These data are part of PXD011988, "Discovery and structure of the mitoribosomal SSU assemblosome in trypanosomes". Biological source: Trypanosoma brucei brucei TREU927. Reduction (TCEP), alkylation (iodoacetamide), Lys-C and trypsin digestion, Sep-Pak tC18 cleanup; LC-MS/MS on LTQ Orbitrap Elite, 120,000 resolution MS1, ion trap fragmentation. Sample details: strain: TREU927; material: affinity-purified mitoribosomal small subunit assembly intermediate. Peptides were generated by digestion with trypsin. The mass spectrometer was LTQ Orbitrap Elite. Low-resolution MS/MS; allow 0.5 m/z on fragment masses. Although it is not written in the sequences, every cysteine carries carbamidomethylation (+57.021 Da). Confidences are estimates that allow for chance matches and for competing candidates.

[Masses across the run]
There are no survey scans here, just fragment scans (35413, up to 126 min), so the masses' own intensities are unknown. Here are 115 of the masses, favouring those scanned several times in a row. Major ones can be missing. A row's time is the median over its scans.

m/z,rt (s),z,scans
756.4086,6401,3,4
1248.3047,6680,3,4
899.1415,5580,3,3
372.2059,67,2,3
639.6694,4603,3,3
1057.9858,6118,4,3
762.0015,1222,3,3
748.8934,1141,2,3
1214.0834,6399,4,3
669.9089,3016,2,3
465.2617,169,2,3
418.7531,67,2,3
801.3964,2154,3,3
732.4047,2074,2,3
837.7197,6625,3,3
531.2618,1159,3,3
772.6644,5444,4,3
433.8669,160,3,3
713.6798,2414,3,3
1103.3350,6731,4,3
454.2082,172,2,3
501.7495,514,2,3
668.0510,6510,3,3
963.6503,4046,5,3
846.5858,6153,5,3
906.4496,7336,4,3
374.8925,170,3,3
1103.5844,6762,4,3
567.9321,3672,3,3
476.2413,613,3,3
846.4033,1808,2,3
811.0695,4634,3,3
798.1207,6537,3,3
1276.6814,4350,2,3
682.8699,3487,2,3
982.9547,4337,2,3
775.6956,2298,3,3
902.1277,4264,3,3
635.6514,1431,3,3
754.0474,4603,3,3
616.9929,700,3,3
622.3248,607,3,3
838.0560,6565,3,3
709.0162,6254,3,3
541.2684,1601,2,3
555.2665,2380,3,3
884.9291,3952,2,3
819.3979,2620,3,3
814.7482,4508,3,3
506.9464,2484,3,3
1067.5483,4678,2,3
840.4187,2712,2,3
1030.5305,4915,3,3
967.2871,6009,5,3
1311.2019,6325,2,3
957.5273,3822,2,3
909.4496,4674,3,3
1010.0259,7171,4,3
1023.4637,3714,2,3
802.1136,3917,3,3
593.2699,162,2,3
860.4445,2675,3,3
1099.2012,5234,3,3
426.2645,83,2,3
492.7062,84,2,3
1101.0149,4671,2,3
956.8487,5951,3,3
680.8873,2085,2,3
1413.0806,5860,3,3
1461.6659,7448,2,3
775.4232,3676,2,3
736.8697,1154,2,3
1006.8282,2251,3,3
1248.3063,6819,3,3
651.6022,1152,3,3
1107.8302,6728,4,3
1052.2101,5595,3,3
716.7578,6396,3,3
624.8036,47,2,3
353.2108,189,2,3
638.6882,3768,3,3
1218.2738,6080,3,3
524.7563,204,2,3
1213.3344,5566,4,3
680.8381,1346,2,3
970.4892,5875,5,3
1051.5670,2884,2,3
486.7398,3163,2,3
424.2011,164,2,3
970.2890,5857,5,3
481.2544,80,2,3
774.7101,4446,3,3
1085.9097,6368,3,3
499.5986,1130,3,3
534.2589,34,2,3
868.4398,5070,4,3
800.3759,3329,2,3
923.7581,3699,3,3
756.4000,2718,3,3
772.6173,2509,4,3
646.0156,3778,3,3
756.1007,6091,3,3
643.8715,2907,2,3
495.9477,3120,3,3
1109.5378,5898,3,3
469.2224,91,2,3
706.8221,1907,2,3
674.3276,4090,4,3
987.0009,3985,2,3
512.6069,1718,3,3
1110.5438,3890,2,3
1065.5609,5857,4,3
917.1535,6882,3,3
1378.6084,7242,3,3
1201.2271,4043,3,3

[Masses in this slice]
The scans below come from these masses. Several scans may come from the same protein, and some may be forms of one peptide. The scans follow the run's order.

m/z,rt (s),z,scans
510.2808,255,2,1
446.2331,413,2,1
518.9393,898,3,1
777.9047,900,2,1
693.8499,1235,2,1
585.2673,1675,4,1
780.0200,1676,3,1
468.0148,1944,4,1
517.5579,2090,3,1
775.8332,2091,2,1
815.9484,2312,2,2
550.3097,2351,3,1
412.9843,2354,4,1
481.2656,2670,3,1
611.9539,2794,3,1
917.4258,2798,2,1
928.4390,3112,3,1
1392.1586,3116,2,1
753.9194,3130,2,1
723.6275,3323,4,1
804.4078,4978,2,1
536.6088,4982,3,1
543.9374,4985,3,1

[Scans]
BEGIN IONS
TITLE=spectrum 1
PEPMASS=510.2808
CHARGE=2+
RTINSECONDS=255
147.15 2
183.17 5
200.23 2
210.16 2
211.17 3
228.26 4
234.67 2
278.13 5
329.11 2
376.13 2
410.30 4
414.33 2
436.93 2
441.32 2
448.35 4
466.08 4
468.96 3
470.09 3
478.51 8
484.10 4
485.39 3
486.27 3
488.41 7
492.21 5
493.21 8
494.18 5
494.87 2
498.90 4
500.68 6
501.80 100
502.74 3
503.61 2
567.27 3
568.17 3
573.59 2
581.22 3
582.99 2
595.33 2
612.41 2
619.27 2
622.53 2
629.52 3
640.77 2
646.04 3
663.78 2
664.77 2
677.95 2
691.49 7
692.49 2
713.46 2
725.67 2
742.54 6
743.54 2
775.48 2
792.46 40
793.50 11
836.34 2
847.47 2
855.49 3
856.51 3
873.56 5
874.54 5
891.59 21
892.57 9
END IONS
Ranking:
  KVTNEGLMK (99%)
Source protein: G domain-containing protein (Tb09.211.3900, Q38DB9)
Peak identities: 147.15 (y1) | 211.17 (b2-17) | 228.26 (b2) | 448.35 (y4) | 629.52 (b6) | 691.49 (y6) | 692.49 (y6 iso1) | 742.54 (b7) | 743.54 (b7 iso1) | 775.48 (y7-17) | 792.46 (y7) | 793.50 (y7 iso1) | 855.49 (b8-18) | 874.54 (y8-17) | 891.59 (y8) | 892.57 (y8 iso1)

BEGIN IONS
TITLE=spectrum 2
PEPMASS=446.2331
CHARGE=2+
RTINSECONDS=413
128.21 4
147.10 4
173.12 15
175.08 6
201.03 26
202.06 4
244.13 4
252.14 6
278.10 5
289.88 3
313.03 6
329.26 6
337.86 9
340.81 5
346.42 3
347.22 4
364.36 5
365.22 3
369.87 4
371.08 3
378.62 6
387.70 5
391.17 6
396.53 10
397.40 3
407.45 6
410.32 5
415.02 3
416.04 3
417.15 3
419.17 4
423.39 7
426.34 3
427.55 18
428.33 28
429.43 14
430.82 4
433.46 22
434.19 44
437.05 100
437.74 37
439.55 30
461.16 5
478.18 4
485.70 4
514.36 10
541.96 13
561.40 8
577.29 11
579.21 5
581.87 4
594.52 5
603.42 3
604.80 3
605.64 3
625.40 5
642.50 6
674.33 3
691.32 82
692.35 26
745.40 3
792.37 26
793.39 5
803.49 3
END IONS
Compared with scan 1, this peptide measures about 128.10 Da lighter. The peaks in common include that scan's y1, y6 and y7.
Ranking:
  VTNEGLMK (80%)
Source protein: G domain-containing protein (Tb09.211.3900, Q38DB9), if the peptide is right
Peak identities: 147.10 (y1) | 173.12 (a2) | 201.03 (b2) | 278.10 (y2) | 391.17 (y3) | 437.05 (parent-18^2+) | 577.29 (y5) | 674.33 (y6-17) | 691.32 (y6) | 692.35 (y6 iso1) | 745.40 (b7) | 792.37 (y7) | 793.39 (y7 iso1)

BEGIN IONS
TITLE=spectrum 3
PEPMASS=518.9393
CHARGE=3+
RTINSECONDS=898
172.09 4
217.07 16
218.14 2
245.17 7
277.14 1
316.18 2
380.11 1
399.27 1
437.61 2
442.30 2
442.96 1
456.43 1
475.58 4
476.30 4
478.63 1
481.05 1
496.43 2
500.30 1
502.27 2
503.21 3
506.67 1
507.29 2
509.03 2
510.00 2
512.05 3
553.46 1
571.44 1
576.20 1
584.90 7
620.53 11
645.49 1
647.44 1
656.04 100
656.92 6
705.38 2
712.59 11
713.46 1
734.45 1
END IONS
Ranking:
  MIAAQEQSHLATVR (90%)
Source protein: G domain-containing protein (Tb09.211.3900, Q38DB9)
Peak identities: 217.07 (a2) | 245.17 (b2) | 316.18 (b3) | 475.58 (y13^3+) | 584.90 (y10^2+) | 620.53 (y11^2+) | 656.04 (y12^2+) | 712.59 (y13^2+)

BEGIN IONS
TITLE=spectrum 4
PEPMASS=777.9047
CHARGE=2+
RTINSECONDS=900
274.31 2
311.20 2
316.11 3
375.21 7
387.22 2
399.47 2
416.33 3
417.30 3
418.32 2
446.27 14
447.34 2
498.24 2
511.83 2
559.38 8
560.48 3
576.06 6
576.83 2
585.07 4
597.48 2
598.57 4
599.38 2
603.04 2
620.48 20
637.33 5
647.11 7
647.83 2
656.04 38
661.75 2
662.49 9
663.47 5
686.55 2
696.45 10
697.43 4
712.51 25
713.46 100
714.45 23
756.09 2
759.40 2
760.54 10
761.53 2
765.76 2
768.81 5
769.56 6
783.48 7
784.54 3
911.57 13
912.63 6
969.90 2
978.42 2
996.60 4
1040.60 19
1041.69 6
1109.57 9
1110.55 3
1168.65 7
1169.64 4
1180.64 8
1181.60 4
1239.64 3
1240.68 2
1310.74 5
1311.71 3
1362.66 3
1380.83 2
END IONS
The same neutral mass as scan 3, at another charge and at about the same time. The peaks in common include that scan's b3, y10^2+, y11^2+, y12^2+ and y13^2+.
Ranking:
  MIAAQEQSHLATVR (99%)
Source protein: G domain-containing protein (Tb09.211.3900, Q38DB9)
Peak identities: 274.31 (y2) | 316.11 (b3) | 375.21 (y3) | 387.22 (b4) | 446.27 (y4) | 447.34 (y4 iso1) | 498.24 (b5-17) | 559.38 (y5) | 560.48 (y5 iso1) | 585.07 (y10^2+) | 620.48 (y11^2+) | 656.04 (y12^2+) | 696.45 (y6) | 697.43 (y6 iso1) | 712.51 (y13^2+) | 783.48 (y7) | 784.54 (y7 iso1) | 911.57 (y8) | 912.63 (y8 iso1) | 996.60 (b9) | 1040.60 (y9) | 1041.69 (y9 iso1) | 1109.57 (b10) | 1110.55 (b10 iso1) | 1168.65 (y10) | 1169.64 (y10 iso1) | 1180.64 (b11) | 1181.60 (b11 iso1) | 1239.64 (y11) | 1240.68 (y11 iso1) | 1310.74 (y12) | 1311.71 (y12 iso1) | 1362.66 (b13-18)

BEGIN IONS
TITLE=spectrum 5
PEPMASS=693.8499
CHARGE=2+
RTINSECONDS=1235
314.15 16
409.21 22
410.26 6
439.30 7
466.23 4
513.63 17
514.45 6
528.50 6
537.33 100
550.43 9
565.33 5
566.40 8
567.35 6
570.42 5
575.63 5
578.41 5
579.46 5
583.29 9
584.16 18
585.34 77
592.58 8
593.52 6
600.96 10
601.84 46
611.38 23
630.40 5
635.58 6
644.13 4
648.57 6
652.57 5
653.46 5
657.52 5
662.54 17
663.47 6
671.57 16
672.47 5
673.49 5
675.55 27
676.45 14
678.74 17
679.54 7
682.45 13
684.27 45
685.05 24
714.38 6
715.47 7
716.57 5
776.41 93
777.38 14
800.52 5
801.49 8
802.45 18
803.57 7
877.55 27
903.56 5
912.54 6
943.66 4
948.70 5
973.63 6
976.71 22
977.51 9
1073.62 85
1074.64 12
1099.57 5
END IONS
Ranking:
  AIEPVTPGSMEQK (99%)
Source protein: G domain-containing protein (Tb09.211.3900, Q38DB9)
Peak identities: 314.15 (b3) | 439.30 (y8^2+) | 537.33 (y10^2+) | 601.84 (y11^2+) | 611.38 (b6) | 776.41 (y7) | 777.38 (y7 iso1) | 877.55 (y8) | 976.71 (y9) | 977.51 (y9 iso1) | 1073.62 (y10) | 1074.64 (y10 iso1)

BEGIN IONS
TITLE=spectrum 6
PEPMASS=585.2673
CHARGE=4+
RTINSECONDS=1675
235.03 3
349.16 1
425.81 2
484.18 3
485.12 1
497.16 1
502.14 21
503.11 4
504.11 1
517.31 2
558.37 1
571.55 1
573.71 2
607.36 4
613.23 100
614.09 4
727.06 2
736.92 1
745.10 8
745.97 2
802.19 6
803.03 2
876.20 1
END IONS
Ranking:
  CPEDPHNPYLTQAHFVCPR (90%)
Source protein: G domain-containing protein (Tb09.211.3900, Q38DB9)
Peak identities: 484.18 (b4-18) | 502.14 (b4) | 503.11 (b4 iso1) | 613.23 (y15^3+) | 745.10 (y12^2+) | 802.19 (y13^2+)

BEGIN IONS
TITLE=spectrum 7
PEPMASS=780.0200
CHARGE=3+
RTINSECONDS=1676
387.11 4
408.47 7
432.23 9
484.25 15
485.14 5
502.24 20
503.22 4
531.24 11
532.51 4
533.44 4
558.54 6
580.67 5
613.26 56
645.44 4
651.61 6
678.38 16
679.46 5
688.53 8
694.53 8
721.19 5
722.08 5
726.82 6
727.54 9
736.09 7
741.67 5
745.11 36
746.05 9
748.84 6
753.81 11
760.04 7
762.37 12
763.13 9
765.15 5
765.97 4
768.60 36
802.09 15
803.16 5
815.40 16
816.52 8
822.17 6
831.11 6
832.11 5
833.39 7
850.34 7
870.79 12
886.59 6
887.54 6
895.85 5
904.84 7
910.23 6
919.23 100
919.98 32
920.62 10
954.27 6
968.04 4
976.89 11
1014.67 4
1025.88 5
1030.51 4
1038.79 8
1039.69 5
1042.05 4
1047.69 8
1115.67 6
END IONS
The same neutral mass as scan 6, at another charge and at about the same time. The peaks in common include scan 6's b4, y12^2+, y13^2+ and y15^3+.
Ranking:
  CPEDPHNPYLTQAHFVCPR (99%)
Source protein: G domain-containing protein (Tb09.211.3900, Q38DB9)
Peak identities: 387.11 (b3) | 432.23 (y3) | 484.25 (b4-18) | 485.14 (b4-18 iso1) | 502.24 (b4) | 503.22 (b4 iso1) | 531.24 (y4) | 613.26 (y15^3+) | 678.38 (y5) | 679.46 (y5 iso1) | 745.11 (y12^2+) | 753.81 (b13-17^2+ or b13-18^2+) | 762.37 (b13^2+) | 802.09 (y13^2+) | 815.40 (y6) | 816.52 (y6 iso1) | 850.34 (b7) | 870.79 (y14^2+) | 886.59 (y7) | 919.23 (y15^2+) | 976.89 (y16^2+) | 1115.67 (y9)

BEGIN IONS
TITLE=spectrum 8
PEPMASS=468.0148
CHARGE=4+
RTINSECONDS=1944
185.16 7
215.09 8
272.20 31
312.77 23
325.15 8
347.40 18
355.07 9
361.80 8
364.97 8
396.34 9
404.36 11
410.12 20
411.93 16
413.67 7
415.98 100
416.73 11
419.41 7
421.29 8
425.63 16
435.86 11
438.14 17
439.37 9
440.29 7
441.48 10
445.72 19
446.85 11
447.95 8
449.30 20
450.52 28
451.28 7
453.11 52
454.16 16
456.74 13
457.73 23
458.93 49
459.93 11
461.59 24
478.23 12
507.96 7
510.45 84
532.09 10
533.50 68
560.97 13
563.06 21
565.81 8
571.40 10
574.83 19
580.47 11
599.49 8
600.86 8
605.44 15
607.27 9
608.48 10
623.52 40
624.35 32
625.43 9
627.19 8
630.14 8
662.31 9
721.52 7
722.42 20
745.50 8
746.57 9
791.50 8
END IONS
Ranking:
  NPLLWPENVVPTKHPK (90%)
Source protein: G domain-containing protein (Tb09.211.3900, Q38DB9)
Peak identities: 325.15 (b3) | 415.98 (y11^3+) | 421.29 (b4-17) | 438.14 (b4) | 453.11 (y8^2+) | 510.45 (y9^2+) | 574.83 (y10^2+) | 623.52 (y11^2+) | 721.52 (b6)

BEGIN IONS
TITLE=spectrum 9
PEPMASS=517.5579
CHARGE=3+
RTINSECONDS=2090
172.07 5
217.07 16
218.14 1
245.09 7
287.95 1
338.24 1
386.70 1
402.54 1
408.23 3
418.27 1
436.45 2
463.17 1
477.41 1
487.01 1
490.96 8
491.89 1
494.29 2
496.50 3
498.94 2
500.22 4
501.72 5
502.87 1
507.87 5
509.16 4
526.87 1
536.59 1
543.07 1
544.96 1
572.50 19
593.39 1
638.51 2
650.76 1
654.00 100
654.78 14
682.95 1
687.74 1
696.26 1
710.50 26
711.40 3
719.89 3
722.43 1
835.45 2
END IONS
Ranking:
  MLYYCMDVHYR (99%)
Source protein: G domain-containing protein (Tb09.211.3900, Q38DB9)
Peak identities: 217.07 (a2) | 245.09 (b2) | 408.23 (b3) | 436.45 (y9^3+) | 490.96 (y7^2+) | 572.50 (y8^2+) | 654.00 (y9^2+) | 710.50 (y10^2+)

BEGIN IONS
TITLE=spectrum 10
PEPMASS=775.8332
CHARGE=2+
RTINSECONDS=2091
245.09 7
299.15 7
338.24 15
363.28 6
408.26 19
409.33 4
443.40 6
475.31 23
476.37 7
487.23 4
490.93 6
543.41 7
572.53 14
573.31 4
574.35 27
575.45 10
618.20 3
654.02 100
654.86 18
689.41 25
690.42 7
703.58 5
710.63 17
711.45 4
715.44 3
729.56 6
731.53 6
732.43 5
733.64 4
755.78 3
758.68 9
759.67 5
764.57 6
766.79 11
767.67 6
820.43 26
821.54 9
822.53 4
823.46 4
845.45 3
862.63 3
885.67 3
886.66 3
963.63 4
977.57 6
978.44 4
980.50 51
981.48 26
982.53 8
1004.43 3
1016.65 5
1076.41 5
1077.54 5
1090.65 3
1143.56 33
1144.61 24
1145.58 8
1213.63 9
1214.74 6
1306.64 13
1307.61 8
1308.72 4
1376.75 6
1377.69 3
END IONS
The same neutral mass as scan 9, at another charge and at about the same time. Recurring here: that scan's b2, b3, y7^2+, y8^2+, y9^2+ and y10^2+.
Ranking:
  MLYYCMDVHYR (99%)
Source protein: G domain-containing protein (Tb09.211.3900, Q38DB9)
Peak identities: 245.09 (b2) | 338.24 (y2) | 408.26 (b3) | 409.33 (b3 iso1) | 475.31 (y3) | 476.37 (y3 iso1) | 490.93 (y7^2+) | 543.41 (a4) | 572.53 (y8^2+) | 574.35 (y4) | 575.45 (y4 iso1) | 654.02 (y9^2+) | 689.41 (y5) | 690.42 (y5 iso1) | 710.63 (y10^2+) | 766.79 (parent-18^2+) | 820.43 (y6) | 821.54 (y6 iso1) | 980.50 (y7) | 981.48 (y7 iso1) | 1076.41 (b8) | 1143.56 (y8) | 1144.61 (y8 iso1) | 1213.63 (b9) | 1214.74 (b9 iso1) | 1306.64 (y9) | 1307.61 (y9 iso1) | 1376.75 (b10) | 1377.69 (b10 iso1)

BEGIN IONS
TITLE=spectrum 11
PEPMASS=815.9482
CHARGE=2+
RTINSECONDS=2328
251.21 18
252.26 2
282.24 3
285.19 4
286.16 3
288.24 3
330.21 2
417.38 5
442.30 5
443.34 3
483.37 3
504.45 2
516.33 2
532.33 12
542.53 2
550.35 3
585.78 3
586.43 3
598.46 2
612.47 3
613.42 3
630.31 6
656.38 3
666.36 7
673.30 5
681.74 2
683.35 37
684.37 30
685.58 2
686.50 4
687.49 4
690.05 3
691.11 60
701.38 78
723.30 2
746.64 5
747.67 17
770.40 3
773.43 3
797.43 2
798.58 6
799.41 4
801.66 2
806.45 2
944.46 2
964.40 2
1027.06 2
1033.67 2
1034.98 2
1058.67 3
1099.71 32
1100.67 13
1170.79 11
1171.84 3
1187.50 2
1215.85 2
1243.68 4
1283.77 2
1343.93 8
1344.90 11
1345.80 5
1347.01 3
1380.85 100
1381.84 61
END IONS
Ranking:
  HLPLAPTQLQDELR (99%)
Source protein: G domain-containing protein (Tb09.211.3900, Q38DB9)
Peak identities: 251.21 (b2) | 288.24 (y2) | 330.21 (b3-18) | 417.38 (y3) | 504.45 (a5) | 532.33 (y4 or b5) | 691.11 (y12^2+) | 747.67 (y13^2+) | 773.43 (y6) | 1099.71 (y9) | 1100.67 (y9 iso1) | 1170.79 (y10) | 1171.84 (y10 iso1) | 1283.77 (y11) | 1343.93 (b12) | 1380.85 (y12) | 1381.84 (y12 iso1)

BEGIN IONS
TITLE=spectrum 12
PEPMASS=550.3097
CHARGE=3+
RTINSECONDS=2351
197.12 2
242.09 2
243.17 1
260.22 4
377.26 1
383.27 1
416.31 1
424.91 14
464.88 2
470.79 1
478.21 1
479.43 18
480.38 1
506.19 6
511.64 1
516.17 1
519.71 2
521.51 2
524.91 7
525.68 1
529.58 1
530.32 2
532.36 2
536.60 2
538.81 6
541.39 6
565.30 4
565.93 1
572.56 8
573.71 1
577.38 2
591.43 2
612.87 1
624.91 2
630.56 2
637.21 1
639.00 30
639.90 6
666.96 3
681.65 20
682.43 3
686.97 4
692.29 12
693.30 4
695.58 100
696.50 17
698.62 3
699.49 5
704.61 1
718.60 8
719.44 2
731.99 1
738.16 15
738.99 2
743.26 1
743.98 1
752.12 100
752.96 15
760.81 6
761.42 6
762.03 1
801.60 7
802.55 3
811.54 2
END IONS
Ranking:
  GRYEADRPLAFLLK (99%)
Source protein: G domain-containing protein (Tb09.211.3900, Q38DB9)
Peak identities: 260.22 (y2) | 424.91 (b7^2+) | 479.43 (y8^2+ or y12^3+) | 506.19 (b4) | 565.30 (b10^2+) | 572.56 (y10^2+) | 639.00 (b11^2+) | 692.29 (b6) | 693.30 (b6 iso1) | 695.58 (b12^2+) | 718.60 (y12^2+) | 752.12 (b13^2+) | 801.60 (y7) | 802.55 (y7 iso1)

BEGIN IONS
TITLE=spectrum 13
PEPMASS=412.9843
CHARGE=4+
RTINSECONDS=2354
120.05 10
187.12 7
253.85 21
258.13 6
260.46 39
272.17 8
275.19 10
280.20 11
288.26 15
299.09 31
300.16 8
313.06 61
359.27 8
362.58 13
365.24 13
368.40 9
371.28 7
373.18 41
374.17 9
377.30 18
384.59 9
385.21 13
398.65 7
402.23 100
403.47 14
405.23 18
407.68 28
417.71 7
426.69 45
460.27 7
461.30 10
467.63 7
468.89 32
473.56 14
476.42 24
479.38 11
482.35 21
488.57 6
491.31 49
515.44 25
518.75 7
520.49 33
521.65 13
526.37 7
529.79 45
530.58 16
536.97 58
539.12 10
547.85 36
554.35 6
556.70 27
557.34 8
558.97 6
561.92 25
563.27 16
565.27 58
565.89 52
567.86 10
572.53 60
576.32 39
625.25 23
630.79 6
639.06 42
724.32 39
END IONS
The same neutral mass as scan 12, in a different charge state and at about the same time. Recurring here: that scan's b10^2+, b11^2+, y2 and y10^2+.
Ranking:
  GRYEADRPLAFLLK (99%)
Source protein: G domain-containing protein (Tb09.211.3900, Q38DB9)
Peak identities: 120.05 (imm(F)) | 253.85 (b4^2+) | 260.46 (y2) | 359.27 (b3-18) | 373.18 (y3) | 374.17 (y3 iso1) | 377.30 (b3) | 426.69 (b11^3+) | 473.56 (b8^2+) | 479.38 (y8^2+ or y12^3+) | 520.49 (y4) | 521.65 (y4 iso1) | 529.79 (b9^2+) | 536.97 (y9^2+) | 565.27 (b10^2+) | 572.53 (y10^2+) | 639.06 (b11^2+)

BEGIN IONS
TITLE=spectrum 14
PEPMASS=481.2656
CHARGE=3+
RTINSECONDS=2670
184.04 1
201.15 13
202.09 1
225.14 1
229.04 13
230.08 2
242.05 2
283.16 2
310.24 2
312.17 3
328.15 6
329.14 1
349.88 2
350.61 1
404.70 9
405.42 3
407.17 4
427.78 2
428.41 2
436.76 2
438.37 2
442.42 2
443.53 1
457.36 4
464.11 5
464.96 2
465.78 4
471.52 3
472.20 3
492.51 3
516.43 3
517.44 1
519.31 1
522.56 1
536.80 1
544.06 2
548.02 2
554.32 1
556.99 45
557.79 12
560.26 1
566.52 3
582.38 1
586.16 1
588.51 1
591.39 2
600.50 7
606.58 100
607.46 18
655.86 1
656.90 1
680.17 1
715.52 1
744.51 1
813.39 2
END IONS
Ranking:
  HGVYIQDLDLLR (90%)
Source protein: G domain-containing protein (Tb09.211.3900, Q38DB9)
Peak identities: 201.15 (y3^2+) | 229.04 (b4^2+) | 407.17 (b7^2+) | 427.78 (y7-18^2+) | 457.36 (b4) | 516.43 (y4)

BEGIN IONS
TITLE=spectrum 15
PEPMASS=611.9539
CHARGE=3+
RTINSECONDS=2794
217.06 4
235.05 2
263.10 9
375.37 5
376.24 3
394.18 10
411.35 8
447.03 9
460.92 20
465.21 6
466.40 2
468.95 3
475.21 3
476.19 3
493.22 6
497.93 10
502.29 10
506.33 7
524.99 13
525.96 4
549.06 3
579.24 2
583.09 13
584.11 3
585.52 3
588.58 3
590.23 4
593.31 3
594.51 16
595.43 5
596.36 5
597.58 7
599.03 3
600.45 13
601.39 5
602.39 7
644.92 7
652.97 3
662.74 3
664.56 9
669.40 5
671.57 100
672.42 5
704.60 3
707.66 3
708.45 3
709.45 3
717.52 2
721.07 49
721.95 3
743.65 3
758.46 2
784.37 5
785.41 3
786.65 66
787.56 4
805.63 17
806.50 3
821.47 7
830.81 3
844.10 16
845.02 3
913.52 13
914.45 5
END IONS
Ranking:
  FDMVMNCLHALPTER (99%)
Source protein: G domain-containing protein (Tb09.211.3900, Q38DB9)
Peak identities: 263.10 (b2) | 394.18 (b3) | 468.95 (y8^2+) | 493.22 (b4) | 502.29 (y4) | 524.99 (y13^3+) | 671.57 (y11^2+) | 721.07 (y12^2+) | 786.65 (y13^2+) | 844.10 (y14^2+)

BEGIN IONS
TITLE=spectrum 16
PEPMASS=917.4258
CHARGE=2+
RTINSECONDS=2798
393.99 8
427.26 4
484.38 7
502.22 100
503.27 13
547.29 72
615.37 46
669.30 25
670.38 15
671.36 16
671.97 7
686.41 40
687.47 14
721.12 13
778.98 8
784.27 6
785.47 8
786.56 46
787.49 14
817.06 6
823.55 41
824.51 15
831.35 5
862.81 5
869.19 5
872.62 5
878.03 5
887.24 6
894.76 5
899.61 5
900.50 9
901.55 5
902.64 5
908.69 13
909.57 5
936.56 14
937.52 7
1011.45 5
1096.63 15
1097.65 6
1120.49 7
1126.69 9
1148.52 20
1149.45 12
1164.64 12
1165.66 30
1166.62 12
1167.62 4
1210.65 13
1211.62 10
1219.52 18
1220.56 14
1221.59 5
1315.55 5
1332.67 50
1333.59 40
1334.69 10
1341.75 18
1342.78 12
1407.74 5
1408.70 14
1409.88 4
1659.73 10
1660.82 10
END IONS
The same neutral mass as scan 15, at another charge and at about the same time. The peaks in common include scan 15's y4, y11^2+, y12^2+ and y13^2+.
Ranking:
  FDMVMNCLHALPTER (99%)
Source protein: G domain-containing protein (Tb09.211.3900, Q38DB9)
Peak identities: 484.38 (y4-18) | 502.22 (y4) | 503.27 (y4 iso1) | 615.37 (y5) | 669.30 (y6-17) | 671.36 (y11^2+) | 686.41 (y6) | 687.47 (y6 iso1) | 721.12 (y12^2+) | 786.56 (y13^2+) | 823.55 (y7) | 824.51 (y7 iso1) | 908.69 (parent-18^2+) | 936.56 (y8) | 937.52 (y8 iso1) | 1011.45 (b8) | 1096.63 (y9) | 1097.65 (y9 iso1) | 1120.49 (a9) | 1148.52 (b9) | 1149.45 (b9 iso1) | 1210.65 (y10) | 1211.62 (y10 iso1) | 1219.52 (b10) | 1220.56 (b10 iso1) | 1315.55 (b11-17) | 1332.67 (b11) | 1333.59 (b11 iso1) | 1341.75 (y11) | 1342.78 (y11 iso1) | 1659.73 (b14) | 1660.82 (b14 iso1)

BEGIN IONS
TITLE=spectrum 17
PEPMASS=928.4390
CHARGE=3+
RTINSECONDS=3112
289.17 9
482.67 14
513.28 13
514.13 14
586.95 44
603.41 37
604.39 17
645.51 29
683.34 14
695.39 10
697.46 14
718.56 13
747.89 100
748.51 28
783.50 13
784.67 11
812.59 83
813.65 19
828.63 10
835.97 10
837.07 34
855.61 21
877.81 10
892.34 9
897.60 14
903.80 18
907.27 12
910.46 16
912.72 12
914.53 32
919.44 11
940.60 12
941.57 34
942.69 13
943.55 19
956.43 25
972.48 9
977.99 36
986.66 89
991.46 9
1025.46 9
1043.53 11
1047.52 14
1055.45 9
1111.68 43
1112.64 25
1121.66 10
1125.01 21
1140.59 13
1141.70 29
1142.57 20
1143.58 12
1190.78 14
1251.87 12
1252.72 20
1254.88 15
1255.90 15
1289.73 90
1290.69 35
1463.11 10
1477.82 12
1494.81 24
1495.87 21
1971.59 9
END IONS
Ranking:
  HVCCATNISFVPDGNPAMPEVALAGR (90%)
Source protein: G domain-containing protein (Tb09.211.3900, Q38DB9)
Peak identities: 645.51 (b11^2+) | 697.46 (y7-18) | 747.89 (y15^2+) | 812.59 (y8) | 813.65 (y8 iso1) | 837.07 (b15^2+) | 914.53 (y18^2+) | 943.55 (y9) | 956.43 (b8) | 986.66 (b18^2+) | 1025.46 (b9-18) | 1043.53 (b9) | 1111.68 (y11) | 1112.64 (y11 iso1) | 1289.73 (b11) | 1290.69 (b11 iso1) | 1477.82 (y15-17) | 1494.81 (y15) | 1495.87 (y15 iso1)

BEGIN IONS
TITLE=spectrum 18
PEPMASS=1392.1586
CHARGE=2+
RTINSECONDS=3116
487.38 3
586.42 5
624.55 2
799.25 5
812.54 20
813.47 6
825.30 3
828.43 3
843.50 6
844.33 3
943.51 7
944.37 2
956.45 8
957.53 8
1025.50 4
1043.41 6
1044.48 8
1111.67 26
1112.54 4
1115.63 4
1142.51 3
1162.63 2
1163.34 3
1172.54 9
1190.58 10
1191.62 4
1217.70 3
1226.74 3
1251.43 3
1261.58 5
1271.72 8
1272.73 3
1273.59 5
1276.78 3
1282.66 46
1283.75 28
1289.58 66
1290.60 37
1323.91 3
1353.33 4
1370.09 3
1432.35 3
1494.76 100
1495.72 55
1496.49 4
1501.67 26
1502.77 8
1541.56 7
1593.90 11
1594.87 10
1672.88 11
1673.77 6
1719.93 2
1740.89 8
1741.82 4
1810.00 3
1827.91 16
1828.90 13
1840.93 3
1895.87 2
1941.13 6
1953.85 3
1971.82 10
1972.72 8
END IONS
Same neutral mass as scan 17, at another charge and at about the same time. Recurring here: that scan's b8, b9, b11, y8, y9, y11 and y15.
Ranking:
  HVCCATNISFVPDGNPAMPEVALAGR (99%)
Source protein: G domain-containing protein (Tb09.211.3900, Q38DB9)
Peak identities: 487.38 (y5) | 586.42 (y6) | 812.54 (y8) | 813.47 (y8 iso1) | 825.30 (b7-18) | 943.51 (y9) | 944.37 (y9 iso1) | 956.45 (b8) | 1025.50 (b9-18) | 1043.41 (b9) | 1111.67 (y11) | 1112.54 (y11 iso1) | 1162.63 (a10) | 1172.54 (b10-18) | 1190.58 (b10) | 1191.62 (b10 iso1) | 1261.58 (a11) | 1271.72 (b11-18) | 1272.73 (b11-18 iso1) | 1282.66 (y13) | 1283.75 (y13 iso1) | 1289.58 (b11) | 1290.60 (b11 iso1) | 1494.76 (y15) | 1495.72 (y15 iso1) | 1501.67 (b13) | 1502.77 (b13 iso1) | 1593.90 (y16) | 1594.87 (y16 iso1) | 1672.88 (b15) | 1673.77 (b15 iso1) | 1740.89 (y17) | 1810.00 (y18-18) | 1827.91 (y18) | 1828.90 (y18 iso1) | 1840.93 (b17) | 1941.13 (y19) | 1953.85 (b18-18) | 1971.82 (b18) | 1972.72 (b18 iso1)

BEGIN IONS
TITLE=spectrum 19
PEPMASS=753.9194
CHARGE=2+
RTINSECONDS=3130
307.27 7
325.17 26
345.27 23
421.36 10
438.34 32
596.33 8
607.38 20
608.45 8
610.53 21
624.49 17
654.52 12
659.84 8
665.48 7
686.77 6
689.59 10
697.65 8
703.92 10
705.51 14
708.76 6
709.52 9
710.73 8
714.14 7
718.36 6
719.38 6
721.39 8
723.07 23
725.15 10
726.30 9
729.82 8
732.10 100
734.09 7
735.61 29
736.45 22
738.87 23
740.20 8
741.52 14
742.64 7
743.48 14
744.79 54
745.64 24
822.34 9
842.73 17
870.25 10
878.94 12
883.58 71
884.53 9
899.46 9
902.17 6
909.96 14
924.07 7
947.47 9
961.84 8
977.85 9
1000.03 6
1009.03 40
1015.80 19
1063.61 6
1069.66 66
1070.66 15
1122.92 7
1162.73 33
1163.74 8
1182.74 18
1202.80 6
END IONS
Compared with scan 8, the neutral mass is about 362.21 Da lighter. The peaks in common include scan 8's b3, b4 and b6.
Ranking:
  NPLLWPENVVPTK (99%)
Source protein: G domain-containing protein (Tb09.211.3900, Q38DB9)
Peak identities: 307.27 (b3-18) | 325.17 (b3) | 345.27 (y3) | 421.36 (b4-17) | 438.34 (b4) | 607.38 (b5-17) | 608.45 (b5-17 iso1) | 624.49 (b5) | 721.39 (b6) | 744.79 (parent-18^2+) | 883.58 (y8) | 884.53 (y8 iso1) | 947.47 (b8-17) | 1063.61 (b9) | 1069.66 (y9) | 1070.66 (y9 iso1) | 1162.73 (b10) | 1163.74 (b10 iso1) | 1182.74 (y10)

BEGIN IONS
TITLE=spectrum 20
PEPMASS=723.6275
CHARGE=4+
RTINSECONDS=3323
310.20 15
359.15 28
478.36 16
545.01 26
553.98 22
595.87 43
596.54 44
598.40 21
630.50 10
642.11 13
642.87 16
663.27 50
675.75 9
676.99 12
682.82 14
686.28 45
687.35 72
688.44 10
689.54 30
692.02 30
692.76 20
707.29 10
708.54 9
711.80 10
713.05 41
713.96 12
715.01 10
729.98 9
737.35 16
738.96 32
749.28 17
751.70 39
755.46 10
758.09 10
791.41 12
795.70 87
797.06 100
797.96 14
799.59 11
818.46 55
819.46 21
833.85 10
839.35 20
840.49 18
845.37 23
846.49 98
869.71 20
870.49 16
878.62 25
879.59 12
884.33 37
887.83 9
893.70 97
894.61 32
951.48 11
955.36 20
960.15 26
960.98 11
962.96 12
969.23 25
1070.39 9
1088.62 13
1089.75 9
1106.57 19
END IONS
Ranking:
  ELLFHDITHPVLVTSAYHMGGVDALR (99%)
Source protein: G domain-containing protein (Tb09.211.3900, Q38DB9)
Peak identities: 359.15 (y3) | 478.36 (y9^2+) | 553.98 (b9^2+) | 630.50 (y6) | 687.35 (y7) | 688.44 (y7 iso1) | 689.54 (y13^2+) | 692.02 (b18^3+) | 713.05 (y20^3+) | 737.35 (b6-18) | 738.96 (y14^2+) | 751.70 (y21^3+) | 755.46 (b6) | 758.09 (b13^2+) | 795.70 (y15^2+) | 797.06 (y22^3+) | 799.59 (b14-18^2+) | 818.46 (y8) | 819.46 (y8 iso1) | 845.37 (y16^2+ or b23^3+) | 846.49 (y23^3+) | 878.62 (b16-18^2+) | 887.83 (b16^2+) | 893.70 (y17^2+) | 951.48 (b8-18) | 955.36 (y9) | 960.15 (b17-18^2+) | 969.23 (b17^2+ or b8) | 1106.57 (b9)

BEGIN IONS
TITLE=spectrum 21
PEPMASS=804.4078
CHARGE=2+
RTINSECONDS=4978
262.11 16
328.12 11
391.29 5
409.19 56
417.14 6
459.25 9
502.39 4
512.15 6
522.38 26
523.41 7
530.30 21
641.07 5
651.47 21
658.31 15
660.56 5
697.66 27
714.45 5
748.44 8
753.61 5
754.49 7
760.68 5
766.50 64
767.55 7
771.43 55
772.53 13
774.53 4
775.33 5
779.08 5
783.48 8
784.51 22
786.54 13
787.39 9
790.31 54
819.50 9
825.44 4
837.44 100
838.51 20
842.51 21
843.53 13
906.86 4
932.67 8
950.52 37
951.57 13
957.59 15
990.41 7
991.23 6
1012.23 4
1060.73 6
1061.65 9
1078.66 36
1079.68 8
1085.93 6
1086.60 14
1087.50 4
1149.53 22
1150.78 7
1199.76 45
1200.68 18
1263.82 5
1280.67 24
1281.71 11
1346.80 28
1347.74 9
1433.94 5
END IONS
Ranking:
  DVIMAQLADEIFSR (99%)
Source protein: G domain-containing protein (Tb09.211.3900, Q38DB9)
Peak identities: 262.11 (y2) | 328.12 (b3) | 391.29 (y3-18) | 409.19 (y3) | 459.25 (b4) | 502.39 (a5) | 512.15 (b5-18) | 522.38 (y4) | 523.41 (y4 iso1) | 530.30 (b5) | 651.47 (y5) | 658.31 (b6) | 697.66 (y12^2+) | 748.44 (y6-18) | 753.61 (b7-18) | 754.49 (b7-17) | 766.50 (y6) | 767.55 (y6 iso1) | 771.43 (b7) | 772.53 (b7 iso1) | 819.50 (y7-18) | 825.44 (b8-17) | 837.44 (y7) | 838.51 (y7 iso1) | 842.51 (b8) | 843.53 (b8 iso1) | 932.67 (y8-18) | 950.52 (y8) | 951.57 (y8 iso1) | 957.59 (b9) | 1060.73 (y9-18) | 1061.65 (y9-17) | 1078.66 (y9) | 1079.68 (y9 iso1) | 1086.60 (b10) | 1087.50 (b10 iso1) | 1149.53 (y10) | 1199.76 (b11) | 1200.68 (b11 iso1) | 1280.67 (y11) | 1281.71 (y11 iso1) | 1346.80 (b12) | 1347.74 (b12 iso1) | 1433.94 (b13)

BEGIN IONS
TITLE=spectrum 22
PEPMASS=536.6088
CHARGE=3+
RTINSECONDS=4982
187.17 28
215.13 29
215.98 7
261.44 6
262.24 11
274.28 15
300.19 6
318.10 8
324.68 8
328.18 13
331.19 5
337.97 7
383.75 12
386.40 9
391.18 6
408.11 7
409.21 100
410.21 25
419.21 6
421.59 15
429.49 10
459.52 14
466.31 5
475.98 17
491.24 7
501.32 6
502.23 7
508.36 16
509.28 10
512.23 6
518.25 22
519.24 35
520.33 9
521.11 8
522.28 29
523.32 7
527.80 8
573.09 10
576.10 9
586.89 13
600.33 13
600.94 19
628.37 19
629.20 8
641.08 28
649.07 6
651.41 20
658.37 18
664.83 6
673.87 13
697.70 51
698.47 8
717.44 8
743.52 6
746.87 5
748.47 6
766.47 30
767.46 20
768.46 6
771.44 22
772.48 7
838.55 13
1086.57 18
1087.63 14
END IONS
The same neutral mass as scan 21, in a different charge state and at about the same time. Recurring here: that scan's b7, b10, y2, y3, y4, y5, y6 and y12^2+.
Ranking:
  DVIMAQLADEIFSR (99%)
Source protein: G domain-containing protein (Tb09.211.3900, Q38DB9)
Peak identities: 187.17 (a2) | 215.13 (b2) | 262.24 (y2) | 300.19 (a3) | 328.18 (b3) | 383.75 (y6^2+) | 386.40 (b7^2+) | 391.18 (y3-18) | 409.21 (y3) | 410.21 (y3 iso1) | 419.21 (y7^2+) | 475.98 (y8^2+) | 512.23 (b5-18) | 522.28 (y4) | 523.32 (y4 iso1) | 600.33 (b11^2+) | 641.08 (y11^2+) | 651.41 (y5) | 658.37 (b6) | 664.83 (b12-18^2+) | 673.87 (b12^2+) | 697.70 (y12^2+) | 717.44 (b13^2+) | 746.87 (y13^2+) | 748.47 (y6-18) | 766.47 (y6) | 771.44 (b7) | 772.48 (b7 iso1) | 1086.57 (b10) | 1087.63 (b10 iso1)

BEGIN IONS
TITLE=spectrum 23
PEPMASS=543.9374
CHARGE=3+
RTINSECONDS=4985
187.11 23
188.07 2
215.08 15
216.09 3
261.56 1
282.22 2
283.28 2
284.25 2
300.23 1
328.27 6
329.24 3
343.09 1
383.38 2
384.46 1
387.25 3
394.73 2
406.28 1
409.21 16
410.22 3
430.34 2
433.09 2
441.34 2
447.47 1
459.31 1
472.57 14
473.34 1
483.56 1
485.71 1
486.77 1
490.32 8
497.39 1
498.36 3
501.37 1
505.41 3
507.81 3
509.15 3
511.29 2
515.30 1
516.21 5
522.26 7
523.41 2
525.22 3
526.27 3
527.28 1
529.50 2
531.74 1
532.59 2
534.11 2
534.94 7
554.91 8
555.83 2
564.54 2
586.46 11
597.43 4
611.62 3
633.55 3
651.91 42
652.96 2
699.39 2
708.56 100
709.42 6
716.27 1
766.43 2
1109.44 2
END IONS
Compared with scan 22, this peptide measures about 21.99 Da heavier. The peaks in common include that scan's b2, b3, y3 and y4. Shifted by that mass, divided by the ion's charge: scan 22's b11^2+ to 611.62, y11^2+ to 651.91, y12^2+ to 708.56.
Ranking:
  DVIMAQLADEIFSR + a sodium ion in place of a proton (+21.982 Da) (site open) (90%)
Source protein: G domain-containing protein (Tb09.211.3900, Q38DB9)
Peak identities: 187.11 (a2) | 215.08 (b2) | 328.27 (b3) | 409.21 (y3) | 410.22 (y3 iso1) | 441.34 (b4-18) | 490.32 (b9^2+) | 505.41 (y4-17) | 522.26 (y4) | 523.41 (y4 iso1) | 554.91 (b10^2+) | 586.46 (y10^2+) | 611.62 (b11^2+) | 651.91 (y11^2+) | 699.39 (y12-18^2+) | 708.56 (y12^2+)

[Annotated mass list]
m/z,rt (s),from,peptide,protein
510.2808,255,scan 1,KVTNEGLMK,G domain-containing protein (Q38DB9)
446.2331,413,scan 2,VTNEGLMK (uncertain),"G domain-containing protein (Q38DB9), if the peptide is right"
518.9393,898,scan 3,MIAAQEQSHLATVR,G domain-containing protein (Q38DB9)
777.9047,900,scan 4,MIAAQEQSHLATVR,G domain-containing protein (Q38DB9)
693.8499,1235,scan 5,AIEPVTPGSMEQK,G domain-containing protein (Q38DB9)
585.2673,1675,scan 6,CPEDPHNPYLTQAHFVCPR,G domain-containing protein (Q38DB9)
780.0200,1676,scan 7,CPEDPHNPYLTQAHFVCPR,G domain-containing protein (Q38DB9)
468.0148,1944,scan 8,NPLLWPENVVPTKHPK,G domain-containing protein (Q38DB9)
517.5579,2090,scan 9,MLYYCMDVHYR,G domain-containing protein (Q38DB9)
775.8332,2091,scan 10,MLYYCMDVHYR,G domain-containing protein (Q38DB9)
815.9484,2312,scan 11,HLPLAPTQLQDELR,G domain-containing protein (Q38DB9)
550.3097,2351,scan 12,GRYEADRPLAFLLK,G domain-containing protein (Q38DB9)
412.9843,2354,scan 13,GRYEADRPLAFLLK,G domain-containing protein (Q38DB9)
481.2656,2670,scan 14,HGVYIQDLDLLR,G domain-containing protein (Q38DB9)
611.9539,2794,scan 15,FDMVMNCLHALPTER,G domain-containing protein (Q38DB9)
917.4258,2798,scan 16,FDMVMNCLHALPTER,G domain-containing protein (Q38DB9)
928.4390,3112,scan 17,HVCCATNISFVPDGNPAMPEVALAGR,G domain-containing protein (Q38DB9)
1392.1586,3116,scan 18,HVCCATNISFVPDGNPAMPEVALAGR,G domain-containing protein (Q38DB9)
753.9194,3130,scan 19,NPLLWPENVVPTK,G domain-containing protein (Q38DB9)
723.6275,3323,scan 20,ELLFHDITHPVLVTSAYHMGGVDALR,G domain-containing protein (Q38DB9)
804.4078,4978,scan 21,DVIMAQLADEIFSR,G domain-containing protein (Q38DB9)
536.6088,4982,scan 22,DVIMAQLADEIFSR,G domain-containing protein (Q38DB9)
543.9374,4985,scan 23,"DVIMAQLADEIFSR plus a sodium ion in place of a proton (+21.982 Da), site not determined",G domain-containing protein (Q38DB9)

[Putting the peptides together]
- Scans 1, 3, 4, 5, 6, 7, 8, 9, 10, 11, 12, 13, 14, 15, 16, 17, 18, 19, 20, 21, 22 and 23: 14 peptides of G domain-containing protein (Tb09.211.3900, Q38DB9). These scans cover residues 64-77, 85-98, 102-127, 205-227, 263-303, 327-340, 351-363, 421-429, 439-454, 460-478 and 497-510 of its 634 residues. Scan 2 may belong here too.